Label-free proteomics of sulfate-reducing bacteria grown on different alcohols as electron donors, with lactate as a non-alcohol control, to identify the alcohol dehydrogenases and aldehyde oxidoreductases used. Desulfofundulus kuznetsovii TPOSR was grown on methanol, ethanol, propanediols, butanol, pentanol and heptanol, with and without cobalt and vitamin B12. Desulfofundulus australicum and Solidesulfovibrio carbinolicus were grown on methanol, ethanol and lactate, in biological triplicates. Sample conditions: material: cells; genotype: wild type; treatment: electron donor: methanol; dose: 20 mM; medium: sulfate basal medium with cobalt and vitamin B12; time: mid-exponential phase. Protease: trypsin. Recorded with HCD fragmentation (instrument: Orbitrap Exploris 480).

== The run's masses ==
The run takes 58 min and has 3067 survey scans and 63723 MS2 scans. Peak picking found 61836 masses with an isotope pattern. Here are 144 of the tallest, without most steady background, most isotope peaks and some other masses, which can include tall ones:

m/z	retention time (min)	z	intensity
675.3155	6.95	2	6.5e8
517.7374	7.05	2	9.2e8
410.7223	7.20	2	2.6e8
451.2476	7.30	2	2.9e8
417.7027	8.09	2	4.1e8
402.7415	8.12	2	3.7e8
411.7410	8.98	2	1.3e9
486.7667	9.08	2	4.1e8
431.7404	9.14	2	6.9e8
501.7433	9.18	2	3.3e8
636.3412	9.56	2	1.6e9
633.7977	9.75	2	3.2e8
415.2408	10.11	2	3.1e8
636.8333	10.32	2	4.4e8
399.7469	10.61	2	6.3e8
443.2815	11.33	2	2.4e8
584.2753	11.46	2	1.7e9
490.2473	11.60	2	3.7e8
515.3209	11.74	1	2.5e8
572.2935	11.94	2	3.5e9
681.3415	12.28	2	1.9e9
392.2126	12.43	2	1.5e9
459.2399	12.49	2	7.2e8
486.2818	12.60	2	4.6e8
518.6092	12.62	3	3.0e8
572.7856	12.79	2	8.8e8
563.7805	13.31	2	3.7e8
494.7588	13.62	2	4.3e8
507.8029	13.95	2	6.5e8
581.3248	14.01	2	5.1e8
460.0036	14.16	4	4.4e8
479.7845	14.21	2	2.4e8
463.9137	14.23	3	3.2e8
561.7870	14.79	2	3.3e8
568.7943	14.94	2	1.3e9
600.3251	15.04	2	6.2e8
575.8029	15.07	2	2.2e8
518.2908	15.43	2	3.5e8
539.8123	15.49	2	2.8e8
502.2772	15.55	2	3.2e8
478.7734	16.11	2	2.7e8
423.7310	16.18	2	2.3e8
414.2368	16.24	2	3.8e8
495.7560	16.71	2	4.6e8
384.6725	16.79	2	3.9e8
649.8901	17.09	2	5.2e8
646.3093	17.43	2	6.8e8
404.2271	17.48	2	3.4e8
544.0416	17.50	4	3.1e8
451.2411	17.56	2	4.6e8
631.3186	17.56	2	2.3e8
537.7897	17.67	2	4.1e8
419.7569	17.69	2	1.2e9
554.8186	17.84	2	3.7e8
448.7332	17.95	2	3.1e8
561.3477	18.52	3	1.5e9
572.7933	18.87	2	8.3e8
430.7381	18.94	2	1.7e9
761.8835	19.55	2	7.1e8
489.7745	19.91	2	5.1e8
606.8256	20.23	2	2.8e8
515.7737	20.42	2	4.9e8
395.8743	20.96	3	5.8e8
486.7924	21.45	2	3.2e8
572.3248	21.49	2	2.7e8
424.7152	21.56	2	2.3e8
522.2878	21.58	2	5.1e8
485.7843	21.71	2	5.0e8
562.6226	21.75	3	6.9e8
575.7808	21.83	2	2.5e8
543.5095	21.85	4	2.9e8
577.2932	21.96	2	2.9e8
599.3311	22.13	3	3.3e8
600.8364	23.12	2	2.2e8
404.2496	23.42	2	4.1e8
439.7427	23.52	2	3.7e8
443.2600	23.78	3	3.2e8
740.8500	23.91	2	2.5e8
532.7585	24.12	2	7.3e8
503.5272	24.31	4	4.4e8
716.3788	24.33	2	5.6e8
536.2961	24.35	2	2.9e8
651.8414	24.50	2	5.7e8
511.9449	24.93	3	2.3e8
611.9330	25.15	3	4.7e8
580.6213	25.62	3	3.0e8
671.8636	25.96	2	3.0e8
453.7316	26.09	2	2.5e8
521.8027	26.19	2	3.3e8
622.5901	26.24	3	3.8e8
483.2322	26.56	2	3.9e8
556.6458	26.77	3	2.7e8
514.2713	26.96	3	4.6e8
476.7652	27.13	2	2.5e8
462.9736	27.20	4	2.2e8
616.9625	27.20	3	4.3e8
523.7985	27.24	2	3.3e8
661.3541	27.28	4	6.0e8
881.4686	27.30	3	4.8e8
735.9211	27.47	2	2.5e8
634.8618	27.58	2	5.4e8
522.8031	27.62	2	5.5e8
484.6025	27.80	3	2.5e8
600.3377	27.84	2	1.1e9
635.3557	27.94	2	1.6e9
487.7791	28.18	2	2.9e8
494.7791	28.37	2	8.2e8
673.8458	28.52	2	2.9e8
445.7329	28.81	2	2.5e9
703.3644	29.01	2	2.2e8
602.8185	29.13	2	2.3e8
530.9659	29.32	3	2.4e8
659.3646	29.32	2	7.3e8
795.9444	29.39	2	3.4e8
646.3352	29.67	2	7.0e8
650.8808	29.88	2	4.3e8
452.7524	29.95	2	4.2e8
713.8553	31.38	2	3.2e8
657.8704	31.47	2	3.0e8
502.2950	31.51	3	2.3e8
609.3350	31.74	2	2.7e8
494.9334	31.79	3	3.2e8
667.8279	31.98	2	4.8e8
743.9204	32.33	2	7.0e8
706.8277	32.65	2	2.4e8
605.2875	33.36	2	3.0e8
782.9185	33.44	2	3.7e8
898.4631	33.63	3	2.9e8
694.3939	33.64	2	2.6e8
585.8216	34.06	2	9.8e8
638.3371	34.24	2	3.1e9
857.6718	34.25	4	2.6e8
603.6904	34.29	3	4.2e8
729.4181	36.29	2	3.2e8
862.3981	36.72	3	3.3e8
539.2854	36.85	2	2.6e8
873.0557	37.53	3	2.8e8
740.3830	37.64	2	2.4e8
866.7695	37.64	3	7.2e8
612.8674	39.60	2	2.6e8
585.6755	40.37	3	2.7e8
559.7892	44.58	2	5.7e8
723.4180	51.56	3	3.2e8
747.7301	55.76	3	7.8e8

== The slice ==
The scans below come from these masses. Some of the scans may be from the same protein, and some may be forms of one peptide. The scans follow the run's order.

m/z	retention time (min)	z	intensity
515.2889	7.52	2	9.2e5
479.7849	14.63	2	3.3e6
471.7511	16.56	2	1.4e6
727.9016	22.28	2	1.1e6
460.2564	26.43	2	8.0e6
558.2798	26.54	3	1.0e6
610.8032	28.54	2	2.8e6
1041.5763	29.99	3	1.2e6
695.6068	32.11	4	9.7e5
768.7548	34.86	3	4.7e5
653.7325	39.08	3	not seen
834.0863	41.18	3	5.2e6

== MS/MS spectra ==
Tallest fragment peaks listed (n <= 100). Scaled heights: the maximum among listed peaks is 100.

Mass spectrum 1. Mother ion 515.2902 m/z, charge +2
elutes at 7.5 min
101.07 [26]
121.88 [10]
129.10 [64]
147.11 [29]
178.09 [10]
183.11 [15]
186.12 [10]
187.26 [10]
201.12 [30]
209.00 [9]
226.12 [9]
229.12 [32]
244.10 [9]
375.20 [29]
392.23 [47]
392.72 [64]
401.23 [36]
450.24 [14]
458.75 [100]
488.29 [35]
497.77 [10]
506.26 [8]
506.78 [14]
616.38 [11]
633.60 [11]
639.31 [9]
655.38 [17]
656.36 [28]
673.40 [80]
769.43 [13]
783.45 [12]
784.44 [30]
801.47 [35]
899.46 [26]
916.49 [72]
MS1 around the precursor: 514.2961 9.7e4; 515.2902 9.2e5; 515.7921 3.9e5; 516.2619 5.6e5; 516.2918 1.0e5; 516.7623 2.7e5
What it could be:
1. IDQGKLNNK: 99%
Source protein: SPOR domain-containing protein (C3Y92_11085, A0A4P6HKQ4, Solidesulfovibrio carbinolicus)
Interpreted peaks: 101.07 (Q immonium), 129.10 (y1-H2O), 147.11 (y1), 186.12 (int(GK)), 201.12 (a2), 229.12 (b2), 375.20 (y3), 392.72 (y7-NH3++), 401.23 (y7++), 450.24 (y8-NH3++), 458.75 (y8++), 488.29 (y4), 506.78 (precursor-NH3++), 616.38 (y5), 655.38 (b6), 673.40 (y6), 769.43 (b7), 784.44 (y7-NH3), 801.47 (y7), 899.46 (y8-NH3), 916.49 (y8)

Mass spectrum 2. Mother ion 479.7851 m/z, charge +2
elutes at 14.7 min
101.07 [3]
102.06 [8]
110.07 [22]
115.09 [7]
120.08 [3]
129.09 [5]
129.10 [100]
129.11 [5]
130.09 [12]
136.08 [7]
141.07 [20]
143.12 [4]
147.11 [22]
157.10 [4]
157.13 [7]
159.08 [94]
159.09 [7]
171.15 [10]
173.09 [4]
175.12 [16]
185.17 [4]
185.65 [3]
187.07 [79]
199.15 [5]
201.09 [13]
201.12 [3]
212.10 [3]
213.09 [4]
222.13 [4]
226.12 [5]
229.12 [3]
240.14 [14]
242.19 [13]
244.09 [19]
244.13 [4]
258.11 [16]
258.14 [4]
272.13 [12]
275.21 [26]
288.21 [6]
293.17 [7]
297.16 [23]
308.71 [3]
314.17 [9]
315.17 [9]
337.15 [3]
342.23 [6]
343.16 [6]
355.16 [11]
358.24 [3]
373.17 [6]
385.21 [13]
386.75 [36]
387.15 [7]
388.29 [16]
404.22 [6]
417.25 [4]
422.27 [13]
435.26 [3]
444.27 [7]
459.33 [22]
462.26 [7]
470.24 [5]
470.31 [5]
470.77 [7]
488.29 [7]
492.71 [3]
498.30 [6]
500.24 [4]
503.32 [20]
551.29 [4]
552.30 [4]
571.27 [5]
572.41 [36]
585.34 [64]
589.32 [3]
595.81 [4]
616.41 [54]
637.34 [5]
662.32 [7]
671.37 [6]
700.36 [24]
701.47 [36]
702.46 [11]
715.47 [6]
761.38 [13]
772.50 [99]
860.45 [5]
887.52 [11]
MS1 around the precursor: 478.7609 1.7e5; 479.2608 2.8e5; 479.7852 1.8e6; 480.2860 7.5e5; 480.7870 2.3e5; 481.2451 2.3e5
What it could be:
1. ADGVIDLKK: 99%
Source protein: Uncharacterized protein (C3Y92_18470, A0A4P6HQW7, Solidesulfovibrio carbinolicus)
Interpreted peaks: 129.10 (y1-H2O), 130.09 (y1-NH3), 147.11 (y1), 157.10 (int(GV)), 159.08 (a2), 187.07 (b2), 201.12 (int(ID-CO)), 229.12 (int(ID)), 242.19 (int(LK)), 244.09 (b3), 272.13 (int(DGV)), 275.21 (y2), 308.71 (y5++), 315.17 (a4), 343.16 (b4), 358.24 (y6++), 386.75 (y7++), 388.29 (y3), 435.26 (y8-H2O++), 444.27 (y8++), 503.32 (y4), 571.27 (b6), 616.41 (y5), 715.47 (y6), 772.50 (y7), 887.52 (y8)

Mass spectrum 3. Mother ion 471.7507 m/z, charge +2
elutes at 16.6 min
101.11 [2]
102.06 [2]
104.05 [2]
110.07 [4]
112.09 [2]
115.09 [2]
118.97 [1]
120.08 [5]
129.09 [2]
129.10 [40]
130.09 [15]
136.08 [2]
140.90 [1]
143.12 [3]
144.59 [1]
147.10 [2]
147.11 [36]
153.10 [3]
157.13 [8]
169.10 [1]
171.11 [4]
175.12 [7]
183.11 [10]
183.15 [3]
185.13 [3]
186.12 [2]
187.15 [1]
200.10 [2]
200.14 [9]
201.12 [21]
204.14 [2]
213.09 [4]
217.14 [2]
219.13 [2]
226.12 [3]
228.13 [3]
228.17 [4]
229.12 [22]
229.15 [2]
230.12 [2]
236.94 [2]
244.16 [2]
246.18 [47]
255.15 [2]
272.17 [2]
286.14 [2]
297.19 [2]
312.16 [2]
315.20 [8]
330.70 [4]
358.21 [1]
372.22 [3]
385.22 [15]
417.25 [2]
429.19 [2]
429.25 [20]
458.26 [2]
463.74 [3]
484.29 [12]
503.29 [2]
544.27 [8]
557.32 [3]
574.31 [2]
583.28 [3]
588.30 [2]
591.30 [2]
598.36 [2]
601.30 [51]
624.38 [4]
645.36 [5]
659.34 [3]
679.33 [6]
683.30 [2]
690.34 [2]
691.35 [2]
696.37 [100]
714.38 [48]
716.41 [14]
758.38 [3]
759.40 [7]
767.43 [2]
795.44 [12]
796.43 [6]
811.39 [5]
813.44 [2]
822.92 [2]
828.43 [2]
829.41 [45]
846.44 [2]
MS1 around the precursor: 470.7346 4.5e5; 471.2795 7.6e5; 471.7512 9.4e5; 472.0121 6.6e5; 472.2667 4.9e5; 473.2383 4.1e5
What it could be:
1. LDLGDGGPAK: 99%
Source protein: Uncharacterized protein (C3Y92_18470, A0A4P6HQW7, Solidesulfovibrio carbinolicus)
Interpreted peaks: 101.11 (K immonium), 129.10 (y1-H2O), 130.09 (y1-NH3), 143.12 (int(LG-CO)), 147.11 (y1), 169.10 (int(PA)), 171.11 (int(LG)), 200.14 (y2-H2O), 201.12 (a2), 229.12 (b2), 286.14 (int(DLG)), 297.19 (y3-H2O), 315.20 (y3), 372.22 (y4), 429.25 (y5), 544.27 (y6), 583.28 (y7-H2O), 601.30 (y7), 696.37 (y8-H2O), 714.38 (y8), 811.39 (y9-H2O), 829.41 (y9)

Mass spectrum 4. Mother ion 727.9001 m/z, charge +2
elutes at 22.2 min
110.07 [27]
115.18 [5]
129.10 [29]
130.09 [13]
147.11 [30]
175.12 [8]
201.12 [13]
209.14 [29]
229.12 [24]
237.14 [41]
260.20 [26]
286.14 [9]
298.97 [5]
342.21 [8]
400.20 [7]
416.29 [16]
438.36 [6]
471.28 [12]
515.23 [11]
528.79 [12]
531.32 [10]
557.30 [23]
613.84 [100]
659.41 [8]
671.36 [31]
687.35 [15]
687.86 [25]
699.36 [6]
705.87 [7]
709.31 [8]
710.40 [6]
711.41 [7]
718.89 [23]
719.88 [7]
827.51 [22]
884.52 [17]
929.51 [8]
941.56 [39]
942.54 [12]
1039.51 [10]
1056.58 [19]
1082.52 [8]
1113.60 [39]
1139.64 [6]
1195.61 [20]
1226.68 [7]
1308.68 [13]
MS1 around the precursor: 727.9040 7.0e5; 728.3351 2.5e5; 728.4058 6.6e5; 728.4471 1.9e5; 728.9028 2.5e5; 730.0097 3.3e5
Relative to scan 3, this peptide measures about 512.30 Da heavier. Shared peaks include that scan's b2 and y1. Moved by the same mass: that scan's y3 to 827.51 (y8 here), y4 to 884.52 (y9 here), y5 to 941.56 (y10 here), y6 to 1056.58 (y11 here), y7 to 1113.60 (y12 here).
What it could be:
1. LDLGDGGPAKDGVLK: 99%
Source protein: Uncharacterized protein (C3Y92_18470, A0A4P6HQW7, Solidesulfovibrio carbinolicus)
Interpreted peaks: 129.10 (y1-H2O), 130.09 (y1-NH3), 147.11 (y1), 201.12 (a2), 229.12 (b2), 260.20 (y2), 286.14 (int(DLG)), 342.21 (b3), 416.29 (y4), 471.28 (y10++), 528.79 (y11++), 531.32 (y5), 557.30 (y12++), 613.84 (y13++), 659.41 (y6), 671.36 (y14++), 718.89 (precursor-H2O++), 827.51 (y8), 884.52 (y9), 941.56 (y10), 1039.51 (b11), 1056.58 (y11), 1113.60 (y12), 1195.61 (b13), 1226.68 (y13), 1308.68 (b14)

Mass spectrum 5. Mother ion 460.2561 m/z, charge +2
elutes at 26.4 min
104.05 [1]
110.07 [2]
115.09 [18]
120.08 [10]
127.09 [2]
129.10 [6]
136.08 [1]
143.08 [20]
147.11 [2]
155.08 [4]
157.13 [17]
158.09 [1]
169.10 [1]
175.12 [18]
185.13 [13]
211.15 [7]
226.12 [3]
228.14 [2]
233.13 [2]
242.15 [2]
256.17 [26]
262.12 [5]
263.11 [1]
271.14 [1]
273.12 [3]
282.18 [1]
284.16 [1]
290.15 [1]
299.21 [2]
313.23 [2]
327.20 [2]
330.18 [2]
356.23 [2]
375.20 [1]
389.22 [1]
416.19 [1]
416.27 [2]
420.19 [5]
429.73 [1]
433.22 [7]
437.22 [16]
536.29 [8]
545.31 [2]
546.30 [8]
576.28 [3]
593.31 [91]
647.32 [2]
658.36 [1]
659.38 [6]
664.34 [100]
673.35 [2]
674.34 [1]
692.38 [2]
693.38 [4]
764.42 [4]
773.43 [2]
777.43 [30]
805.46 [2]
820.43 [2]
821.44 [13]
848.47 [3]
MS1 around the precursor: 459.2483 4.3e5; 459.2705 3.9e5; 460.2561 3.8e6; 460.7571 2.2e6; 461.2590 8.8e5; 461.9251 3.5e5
What it could be:
1. AALAGVFDR: 99%
Source protein: Uncharacterized protein (C3Y92_18470, A0A4P6HQW7, Solidesulfovibrio carbinolicus)
Interpreted peaks: 115.09 (a2), 120.08 (F immonium), 143.08 (b2), 157.13 (int(AL-CO)), 158.09 (y1-NH3), 175.12 (y1), 185.13 (int(AL)), 228.14 (int(AGV)), 242.15 (int(LAG)), 256.17 (b3), 263.11 (int(FD)), 273.12 (y2-NH3), 290.15 (y2), 299.21 (a4), 327.20 (b4), 375.20 (int(AGVF)), 389.22 (y7++), 420.19 (y3-NH3), 437.22 (y3), 536.29 (y4), 576.28 (y5-NH3), 593.31 (y5), 647.32 (y6-NH3), 664.34 (y6), 777.43 (y7), 848.47 (y8)

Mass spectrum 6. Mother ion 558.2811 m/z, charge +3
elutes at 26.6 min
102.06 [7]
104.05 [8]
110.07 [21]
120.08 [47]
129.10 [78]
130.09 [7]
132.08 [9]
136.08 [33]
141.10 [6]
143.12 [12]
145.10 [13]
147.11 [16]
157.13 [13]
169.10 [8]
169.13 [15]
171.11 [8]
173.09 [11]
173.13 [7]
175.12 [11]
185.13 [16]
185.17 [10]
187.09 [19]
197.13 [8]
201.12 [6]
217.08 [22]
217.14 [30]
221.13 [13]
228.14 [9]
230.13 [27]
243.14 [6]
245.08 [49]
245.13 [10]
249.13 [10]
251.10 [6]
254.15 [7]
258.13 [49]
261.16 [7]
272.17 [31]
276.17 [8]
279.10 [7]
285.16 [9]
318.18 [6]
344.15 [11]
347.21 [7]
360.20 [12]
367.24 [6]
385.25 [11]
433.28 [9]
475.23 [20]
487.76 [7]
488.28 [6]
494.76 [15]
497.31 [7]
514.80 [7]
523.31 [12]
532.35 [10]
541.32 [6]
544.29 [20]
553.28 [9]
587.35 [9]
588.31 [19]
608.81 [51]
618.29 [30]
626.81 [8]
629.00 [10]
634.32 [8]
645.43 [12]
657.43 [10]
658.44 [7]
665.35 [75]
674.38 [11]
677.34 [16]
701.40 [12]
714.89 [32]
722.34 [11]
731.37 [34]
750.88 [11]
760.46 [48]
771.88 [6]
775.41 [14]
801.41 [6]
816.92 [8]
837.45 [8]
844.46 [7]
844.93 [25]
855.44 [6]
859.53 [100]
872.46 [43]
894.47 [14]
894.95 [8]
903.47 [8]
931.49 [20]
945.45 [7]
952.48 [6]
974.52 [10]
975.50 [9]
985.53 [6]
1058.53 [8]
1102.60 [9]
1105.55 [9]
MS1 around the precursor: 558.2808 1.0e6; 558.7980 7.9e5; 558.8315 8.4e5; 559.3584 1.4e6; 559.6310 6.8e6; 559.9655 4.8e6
What it could be:
1. ATFTFMAGSFAHKEK: 98%
Source protein: SPOR domain-containing protein (C3Y92_11085, A0A4P6HKQ4, Solidesulfovibrio carbinolicus)
Interpreted peaks: 102.06 (E immonium), 104.05 (M immonium), 110.07 (H immonium), 120.08 (F immonium), 129.10 (y1-H2O), 130.09 (y1-NH3), 145.10 (a2), 147.11 (y1), 173.09 (b2), 487.76 (y9++), 523.31 (y4-H2O), 541.32 (y4), 553.28 (y10++), 618.29 (y11-NH3++), 626.81 (y11++), 677.34 (y12++), 750.88 (y13++), 801.41 (y14++), 903.47 (y8), 974.52 (y9), 1105.55 (y10)
Likely co-fragmented peptide: AWVDIVTGKK, 2+, precursor 558.83. Ions: 258.13 (b2), 433.28 (y4), 532.35 (y5), 645.43 (y6), 760.46 (y7), 859.53 (y8)

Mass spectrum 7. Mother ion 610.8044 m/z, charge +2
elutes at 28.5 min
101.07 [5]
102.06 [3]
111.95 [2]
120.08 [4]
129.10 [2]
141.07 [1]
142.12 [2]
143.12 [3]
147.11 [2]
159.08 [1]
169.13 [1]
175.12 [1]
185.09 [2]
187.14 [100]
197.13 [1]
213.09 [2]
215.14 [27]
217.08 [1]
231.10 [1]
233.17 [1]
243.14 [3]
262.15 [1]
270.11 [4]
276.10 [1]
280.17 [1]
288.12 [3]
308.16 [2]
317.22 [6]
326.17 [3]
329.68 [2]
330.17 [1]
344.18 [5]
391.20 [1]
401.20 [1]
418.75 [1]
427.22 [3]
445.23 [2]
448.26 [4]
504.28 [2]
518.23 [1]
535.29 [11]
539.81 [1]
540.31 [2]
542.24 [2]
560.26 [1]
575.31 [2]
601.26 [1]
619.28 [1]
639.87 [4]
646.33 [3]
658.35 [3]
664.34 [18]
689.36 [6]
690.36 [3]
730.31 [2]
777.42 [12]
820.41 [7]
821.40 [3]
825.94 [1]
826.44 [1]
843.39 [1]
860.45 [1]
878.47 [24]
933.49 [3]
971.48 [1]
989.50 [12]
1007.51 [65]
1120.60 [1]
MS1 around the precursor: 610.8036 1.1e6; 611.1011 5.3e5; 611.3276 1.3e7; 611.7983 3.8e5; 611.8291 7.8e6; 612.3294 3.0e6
What it could be:
1. ASELMNALESR: 90%
Source protein: SPOR domain-containing protein (C3Y92_11085, A0A4P6HKQ4, Solidesulfovibrio carbinolicus)
Interpreted peaks: 102.06 (E immonium), 141.07 (b2-H2O), 159.08 (b2), 175.12 (y1), 262.15 (y2), 270.11 (b3-H2O), 288.12 (b3), 391.20 (y3), 401.20 (b4), 504.28 (y4), 575.31 (y5), 689.36 (y6), 820.41 (y7), 933.49 (y8)
Likely co-fragmented peptide: TIETIESMGLK, 2+, precursor 611.32. Ions: 147.11 (y1), 215.14 (b2), 317.22 (y3), 344.18 (b3), 448.26 (y4), 535.29 (y5), 664.34 (y6), 777.42 (y7), 878.47 (y8), 1007.51 (y9), 1120.60 (y10)

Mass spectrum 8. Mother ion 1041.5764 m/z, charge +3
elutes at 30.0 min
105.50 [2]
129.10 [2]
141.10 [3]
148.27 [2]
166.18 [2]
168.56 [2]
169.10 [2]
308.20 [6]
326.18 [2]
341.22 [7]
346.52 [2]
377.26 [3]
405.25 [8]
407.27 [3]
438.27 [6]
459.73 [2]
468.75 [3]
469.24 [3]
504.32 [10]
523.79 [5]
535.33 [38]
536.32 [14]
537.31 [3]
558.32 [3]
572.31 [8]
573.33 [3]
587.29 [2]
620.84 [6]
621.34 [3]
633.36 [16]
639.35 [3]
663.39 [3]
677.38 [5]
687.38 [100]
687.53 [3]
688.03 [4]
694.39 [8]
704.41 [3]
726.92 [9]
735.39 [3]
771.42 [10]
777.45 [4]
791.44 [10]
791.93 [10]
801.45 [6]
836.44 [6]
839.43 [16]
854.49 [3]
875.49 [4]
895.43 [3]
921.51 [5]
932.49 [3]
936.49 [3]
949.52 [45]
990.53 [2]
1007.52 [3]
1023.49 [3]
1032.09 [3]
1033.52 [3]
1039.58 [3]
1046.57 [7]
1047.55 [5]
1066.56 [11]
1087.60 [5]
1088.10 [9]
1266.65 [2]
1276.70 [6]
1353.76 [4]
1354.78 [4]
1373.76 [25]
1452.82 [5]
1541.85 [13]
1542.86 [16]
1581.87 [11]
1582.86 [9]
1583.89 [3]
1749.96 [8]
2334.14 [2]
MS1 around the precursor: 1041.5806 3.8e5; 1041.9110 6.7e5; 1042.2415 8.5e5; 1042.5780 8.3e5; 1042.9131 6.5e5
What it could be:
1. APSPKPSGNIPPPIVEPAPPLPDGYVPPPPK: 99%
Source protein: SPOR domain-containing protein (C3Y92_11085, A0A4P6HKQ4, Solidesulfovibrio carbinolicus)
Interpreted peaks: 129.10 (y1-H2O), 141.10 (a2), 169.10 (b2), 308.20 (int(IPP)), 326.18 (int(VEP)), 341.22 (y3), 405.25 (int(IPPP)), 407.27 (int(PPIV)), 438.27 (y4), 469.24 (int(PSGNI)), 504.32 (int(PPPIV)), 523.79 (b11++), 535.33 (y5), 572.31 (b12++), 620.84 (b13++), 633.36 (int(PPPIVE)), 677.38 (b14++), 687.38 (y13++), 726.92 (b15++), 771.42 (y15++), 791.44 (b16++), 836.44 (b9), 854.49 (y8), 875.49 (b18++), 932.49 (b10-NH3), 949.52 (b10), 1046.57 (b11), 1066.56 (y10), 1087.60 (y21++), 1088.10 (y21++ iso1), 1276.70 (y12), 1353.76 (b14), 1373.76 (y13), 1452.82 (b15), 1541.85 (y15), 1542.86 (y15 iso1), 1581.87 (b16), 1749.96 (b18)

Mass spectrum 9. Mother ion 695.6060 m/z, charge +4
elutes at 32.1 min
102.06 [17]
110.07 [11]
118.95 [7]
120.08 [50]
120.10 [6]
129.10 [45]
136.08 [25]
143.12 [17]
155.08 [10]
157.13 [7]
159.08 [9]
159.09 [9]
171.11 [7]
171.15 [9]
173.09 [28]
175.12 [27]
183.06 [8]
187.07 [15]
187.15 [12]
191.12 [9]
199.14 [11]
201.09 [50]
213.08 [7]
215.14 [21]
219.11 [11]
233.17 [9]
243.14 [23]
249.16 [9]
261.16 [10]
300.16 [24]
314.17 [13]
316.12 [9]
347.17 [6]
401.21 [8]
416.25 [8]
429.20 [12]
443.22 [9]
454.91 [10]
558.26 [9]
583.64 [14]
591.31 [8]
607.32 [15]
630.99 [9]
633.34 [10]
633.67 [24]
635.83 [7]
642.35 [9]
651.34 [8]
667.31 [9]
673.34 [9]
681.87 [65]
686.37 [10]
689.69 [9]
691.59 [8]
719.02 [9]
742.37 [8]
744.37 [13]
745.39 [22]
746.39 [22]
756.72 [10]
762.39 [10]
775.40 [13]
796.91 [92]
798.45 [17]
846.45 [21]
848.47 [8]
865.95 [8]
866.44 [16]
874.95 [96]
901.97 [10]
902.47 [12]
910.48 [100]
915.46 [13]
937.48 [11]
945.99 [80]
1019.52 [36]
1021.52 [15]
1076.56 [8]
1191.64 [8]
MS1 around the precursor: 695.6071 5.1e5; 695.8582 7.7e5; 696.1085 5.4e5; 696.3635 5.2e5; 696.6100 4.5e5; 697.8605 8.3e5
What it could be:
1. AELEGELFAAGVTEPHLTEERPLDR: 99%
Source protein: SPOR domain-containing protein (C3Y92_11085, A0A4P6HKQ4, Solidesulfovibrio carbinolicus)
Interpreted peaks: 102.06 (E immonium), 110.07 (H immonium), 120.08 (F immonium), 159.08 (int(EG-CO)), 173.09 (a2), 175.12 (y1), 187.07 (int(EG)), 187.15 (int(LT-CO)), 191.12 (int(FA-CO)), 201.09 (b2), 215.14 (int(LT)), 219.11 (int(FA)), 233.17 (int(LF-CO)), 243.14 (int(EL)), 261.16 (int(LF)), 300.16 (int(LEG)), 314.17 (b3), 316.12 (int(EGE)), 347.17 (int(FAAG)), 429.20 (int(ELEG)), 443.22 (b4), 454.91 (y11+++), 583.64 (y15+++), 607.32 (y16+++), 630.99 (y17+++), 633.34 (y10++), 673.34 (y11-NH3++), 681.87 (y11++), 742.37 (b7), 746.39 (y12++), 796.91 (y13++), 846.45 (y14++), 865.95 (y15-H2O++), 866.44 (y15-NH3++), 874.95 (y15++), 901.97 (y16-NH3++), 902.47 (y16-NH3++ iso1), 910.48 (y16++), 937.48 (y17-NH3++), 945.99 (y17++), 1019.52 (y18++)

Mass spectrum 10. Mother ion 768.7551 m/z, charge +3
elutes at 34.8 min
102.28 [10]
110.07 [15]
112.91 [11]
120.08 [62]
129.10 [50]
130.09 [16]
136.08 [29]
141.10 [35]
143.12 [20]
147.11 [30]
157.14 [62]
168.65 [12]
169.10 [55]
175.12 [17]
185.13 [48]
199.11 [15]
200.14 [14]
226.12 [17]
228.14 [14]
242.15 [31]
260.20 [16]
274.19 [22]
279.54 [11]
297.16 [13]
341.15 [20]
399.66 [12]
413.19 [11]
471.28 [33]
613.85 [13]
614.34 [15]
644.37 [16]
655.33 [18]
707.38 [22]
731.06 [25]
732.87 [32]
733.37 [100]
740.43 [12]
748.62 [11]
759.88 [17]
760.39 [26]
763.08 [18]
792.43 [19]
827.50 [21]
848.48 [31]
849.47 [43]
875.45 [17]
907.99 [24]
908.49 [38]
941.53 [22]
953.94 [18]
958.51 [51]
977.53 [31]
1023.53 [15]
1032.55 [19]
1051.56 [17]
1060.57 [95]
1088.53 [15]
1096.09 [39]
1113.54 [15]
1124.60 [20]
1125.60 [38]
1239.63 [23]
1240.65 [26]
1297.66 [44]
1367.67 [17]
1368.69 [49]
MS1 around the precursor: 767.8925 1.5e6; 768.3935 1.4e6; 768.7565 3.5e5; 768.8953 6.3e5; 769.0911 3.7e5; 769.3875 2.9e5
Compared with scan 4, the neutral mass is about 849.46 Da heavier. Recurring here: that scan's y1, y2, y8, y10++ and y13++. Shifted by that mass, divided by the ion's charge: scan 4's y14++ to 1096.09 (y22++ here).
What it could be:
1. LAGFTGFRLDLGDGGPAKDGVLK: 90%
Source protein: Uncharacterized protein (C3Y92_18470, A0A4P6HQW7, Solidesulfovibrio carbinolicus)
Interpreted peaks: 120.08 (F immonium), 129.10 (y1-H2O), 130.09 (y1-NH3), 147.11 (y1), 157.14 (a2), 185.13 (b2), 226.12 (int(GPA)), 242.15 (b3), 260.20 (y2), 471.28 (y10++), 613.85 (y13++), 614.34 (y13++ iso1), 707.38 (y21+++), 731.06 (y22+++), 763.08 (precursor-NH3+++), 827.50 (y8), 907.99 (y18++), 908.49 (y18++ iso1), 941.53 (y10), 958.51 (y19++), 1023.53 (y20-NH3++), 1051.56 (y21-H2O++), 1060.57 (y21++), 1096.09 (y22++)

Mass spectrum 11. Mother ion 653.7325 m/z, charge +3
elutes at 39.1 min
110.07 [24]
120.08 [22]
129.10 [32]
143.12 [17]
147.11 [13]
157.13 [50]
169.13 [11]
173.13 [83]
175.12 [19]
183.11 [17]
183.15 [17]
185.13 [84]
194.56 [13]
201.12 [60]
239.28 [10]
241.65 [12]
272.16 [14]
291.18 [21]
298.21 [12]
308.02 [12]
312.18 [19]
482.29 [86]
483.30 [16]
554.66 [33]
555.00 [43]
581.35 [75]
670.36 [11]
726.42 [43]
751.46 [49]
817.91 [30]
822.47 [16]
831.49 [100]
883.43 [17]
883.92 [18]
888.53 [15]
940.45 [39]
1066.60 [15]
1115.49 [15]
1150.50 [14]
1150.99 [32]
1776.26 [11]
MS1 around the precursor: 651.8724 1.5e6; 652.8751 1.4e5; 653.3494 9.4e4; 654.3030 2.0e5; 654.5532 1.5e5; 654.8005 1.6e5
What it could be: unassigned

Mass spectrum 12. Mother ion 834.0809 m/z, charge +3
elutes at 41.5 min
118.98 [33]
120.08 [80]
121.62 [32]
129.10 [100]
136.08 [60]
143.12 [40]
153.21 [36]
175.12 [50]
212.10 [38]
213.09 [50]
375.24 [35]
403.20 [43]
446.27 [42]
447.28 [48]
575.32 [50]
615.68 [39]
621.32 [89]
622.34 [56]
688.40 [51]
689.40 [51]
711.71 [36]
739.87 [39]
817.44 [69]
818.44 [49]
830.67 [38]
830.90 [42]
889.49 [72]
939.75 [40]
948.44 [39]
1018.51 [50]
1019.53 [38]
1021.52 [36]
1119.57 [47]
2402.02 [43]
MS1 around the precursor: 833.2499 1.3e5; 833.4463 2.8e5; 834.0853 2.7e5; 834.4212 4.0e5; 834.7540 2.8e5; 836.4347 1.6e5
What it could be: not identified

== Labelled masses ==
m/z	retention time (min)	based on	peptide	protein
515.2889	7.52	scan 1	IDQGKLNNK	SPOR domain-containing protein (A0A4P6HKQ4)
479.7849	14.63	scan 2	ADGVIDLKK	Uncharacterized protein (A0A4P6HQW7)
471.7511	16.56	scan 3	LDLGDGGPAK	Uncharacterized protein (A0A4P6HQW7)
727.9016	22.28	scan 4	LDLGDGGPAKDGVLK	Uncharacterized protein (A0A4P6HQW7)
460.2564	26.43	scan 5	AALAGVFDR	Uncharacterized protein (A0A4P6HQW7)
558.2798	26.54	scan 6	ATFTFMAGSFAHKEK	SPOR domain-containing protein (A0A4P6HKQ4)
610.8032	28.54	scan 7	ASELMNALESR	SPOR domain-containing protein (A0A4P6HKQ4)
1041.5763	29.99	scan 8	APSPKPSGNIPPPIVEPAPPLPDGYVPPPPK	SPOR domain-containing protein (A0A4P6HKQ4)
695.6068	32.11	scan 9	AELEGELFAAGVTEPHLTEERPLDR	SPOR domain-containing protein (A0A4P6HKQ4)
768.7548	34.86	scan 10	LAGFTGFRLDLGDGGPAKDGVLK	Uncharacterized protein (A0A4P6HQW7)
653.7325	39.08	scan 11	no label	-
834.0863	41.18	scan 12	no label	-

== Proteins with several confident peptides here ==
- Scans 1, 6, 7, 8 and 9: 5 peptides of SPOR domain-containing protein (C3Y92_11085, A0A4P6HKQ4, Solidesulfovibrio carbinolicus). These scans cover residues 186-211, 217-225, 239-263 and 287-317 of its 321 residues.
- Scans 2, 3, 4, 5 and 10: 5 peptides of Uncharacterized protein (C3Y92_18470, A0A4P6HQW7, Solidesulfovibrio carbinolicus). These scans cover residues 2-10, 21-43 and 72-80 of its 162 residues.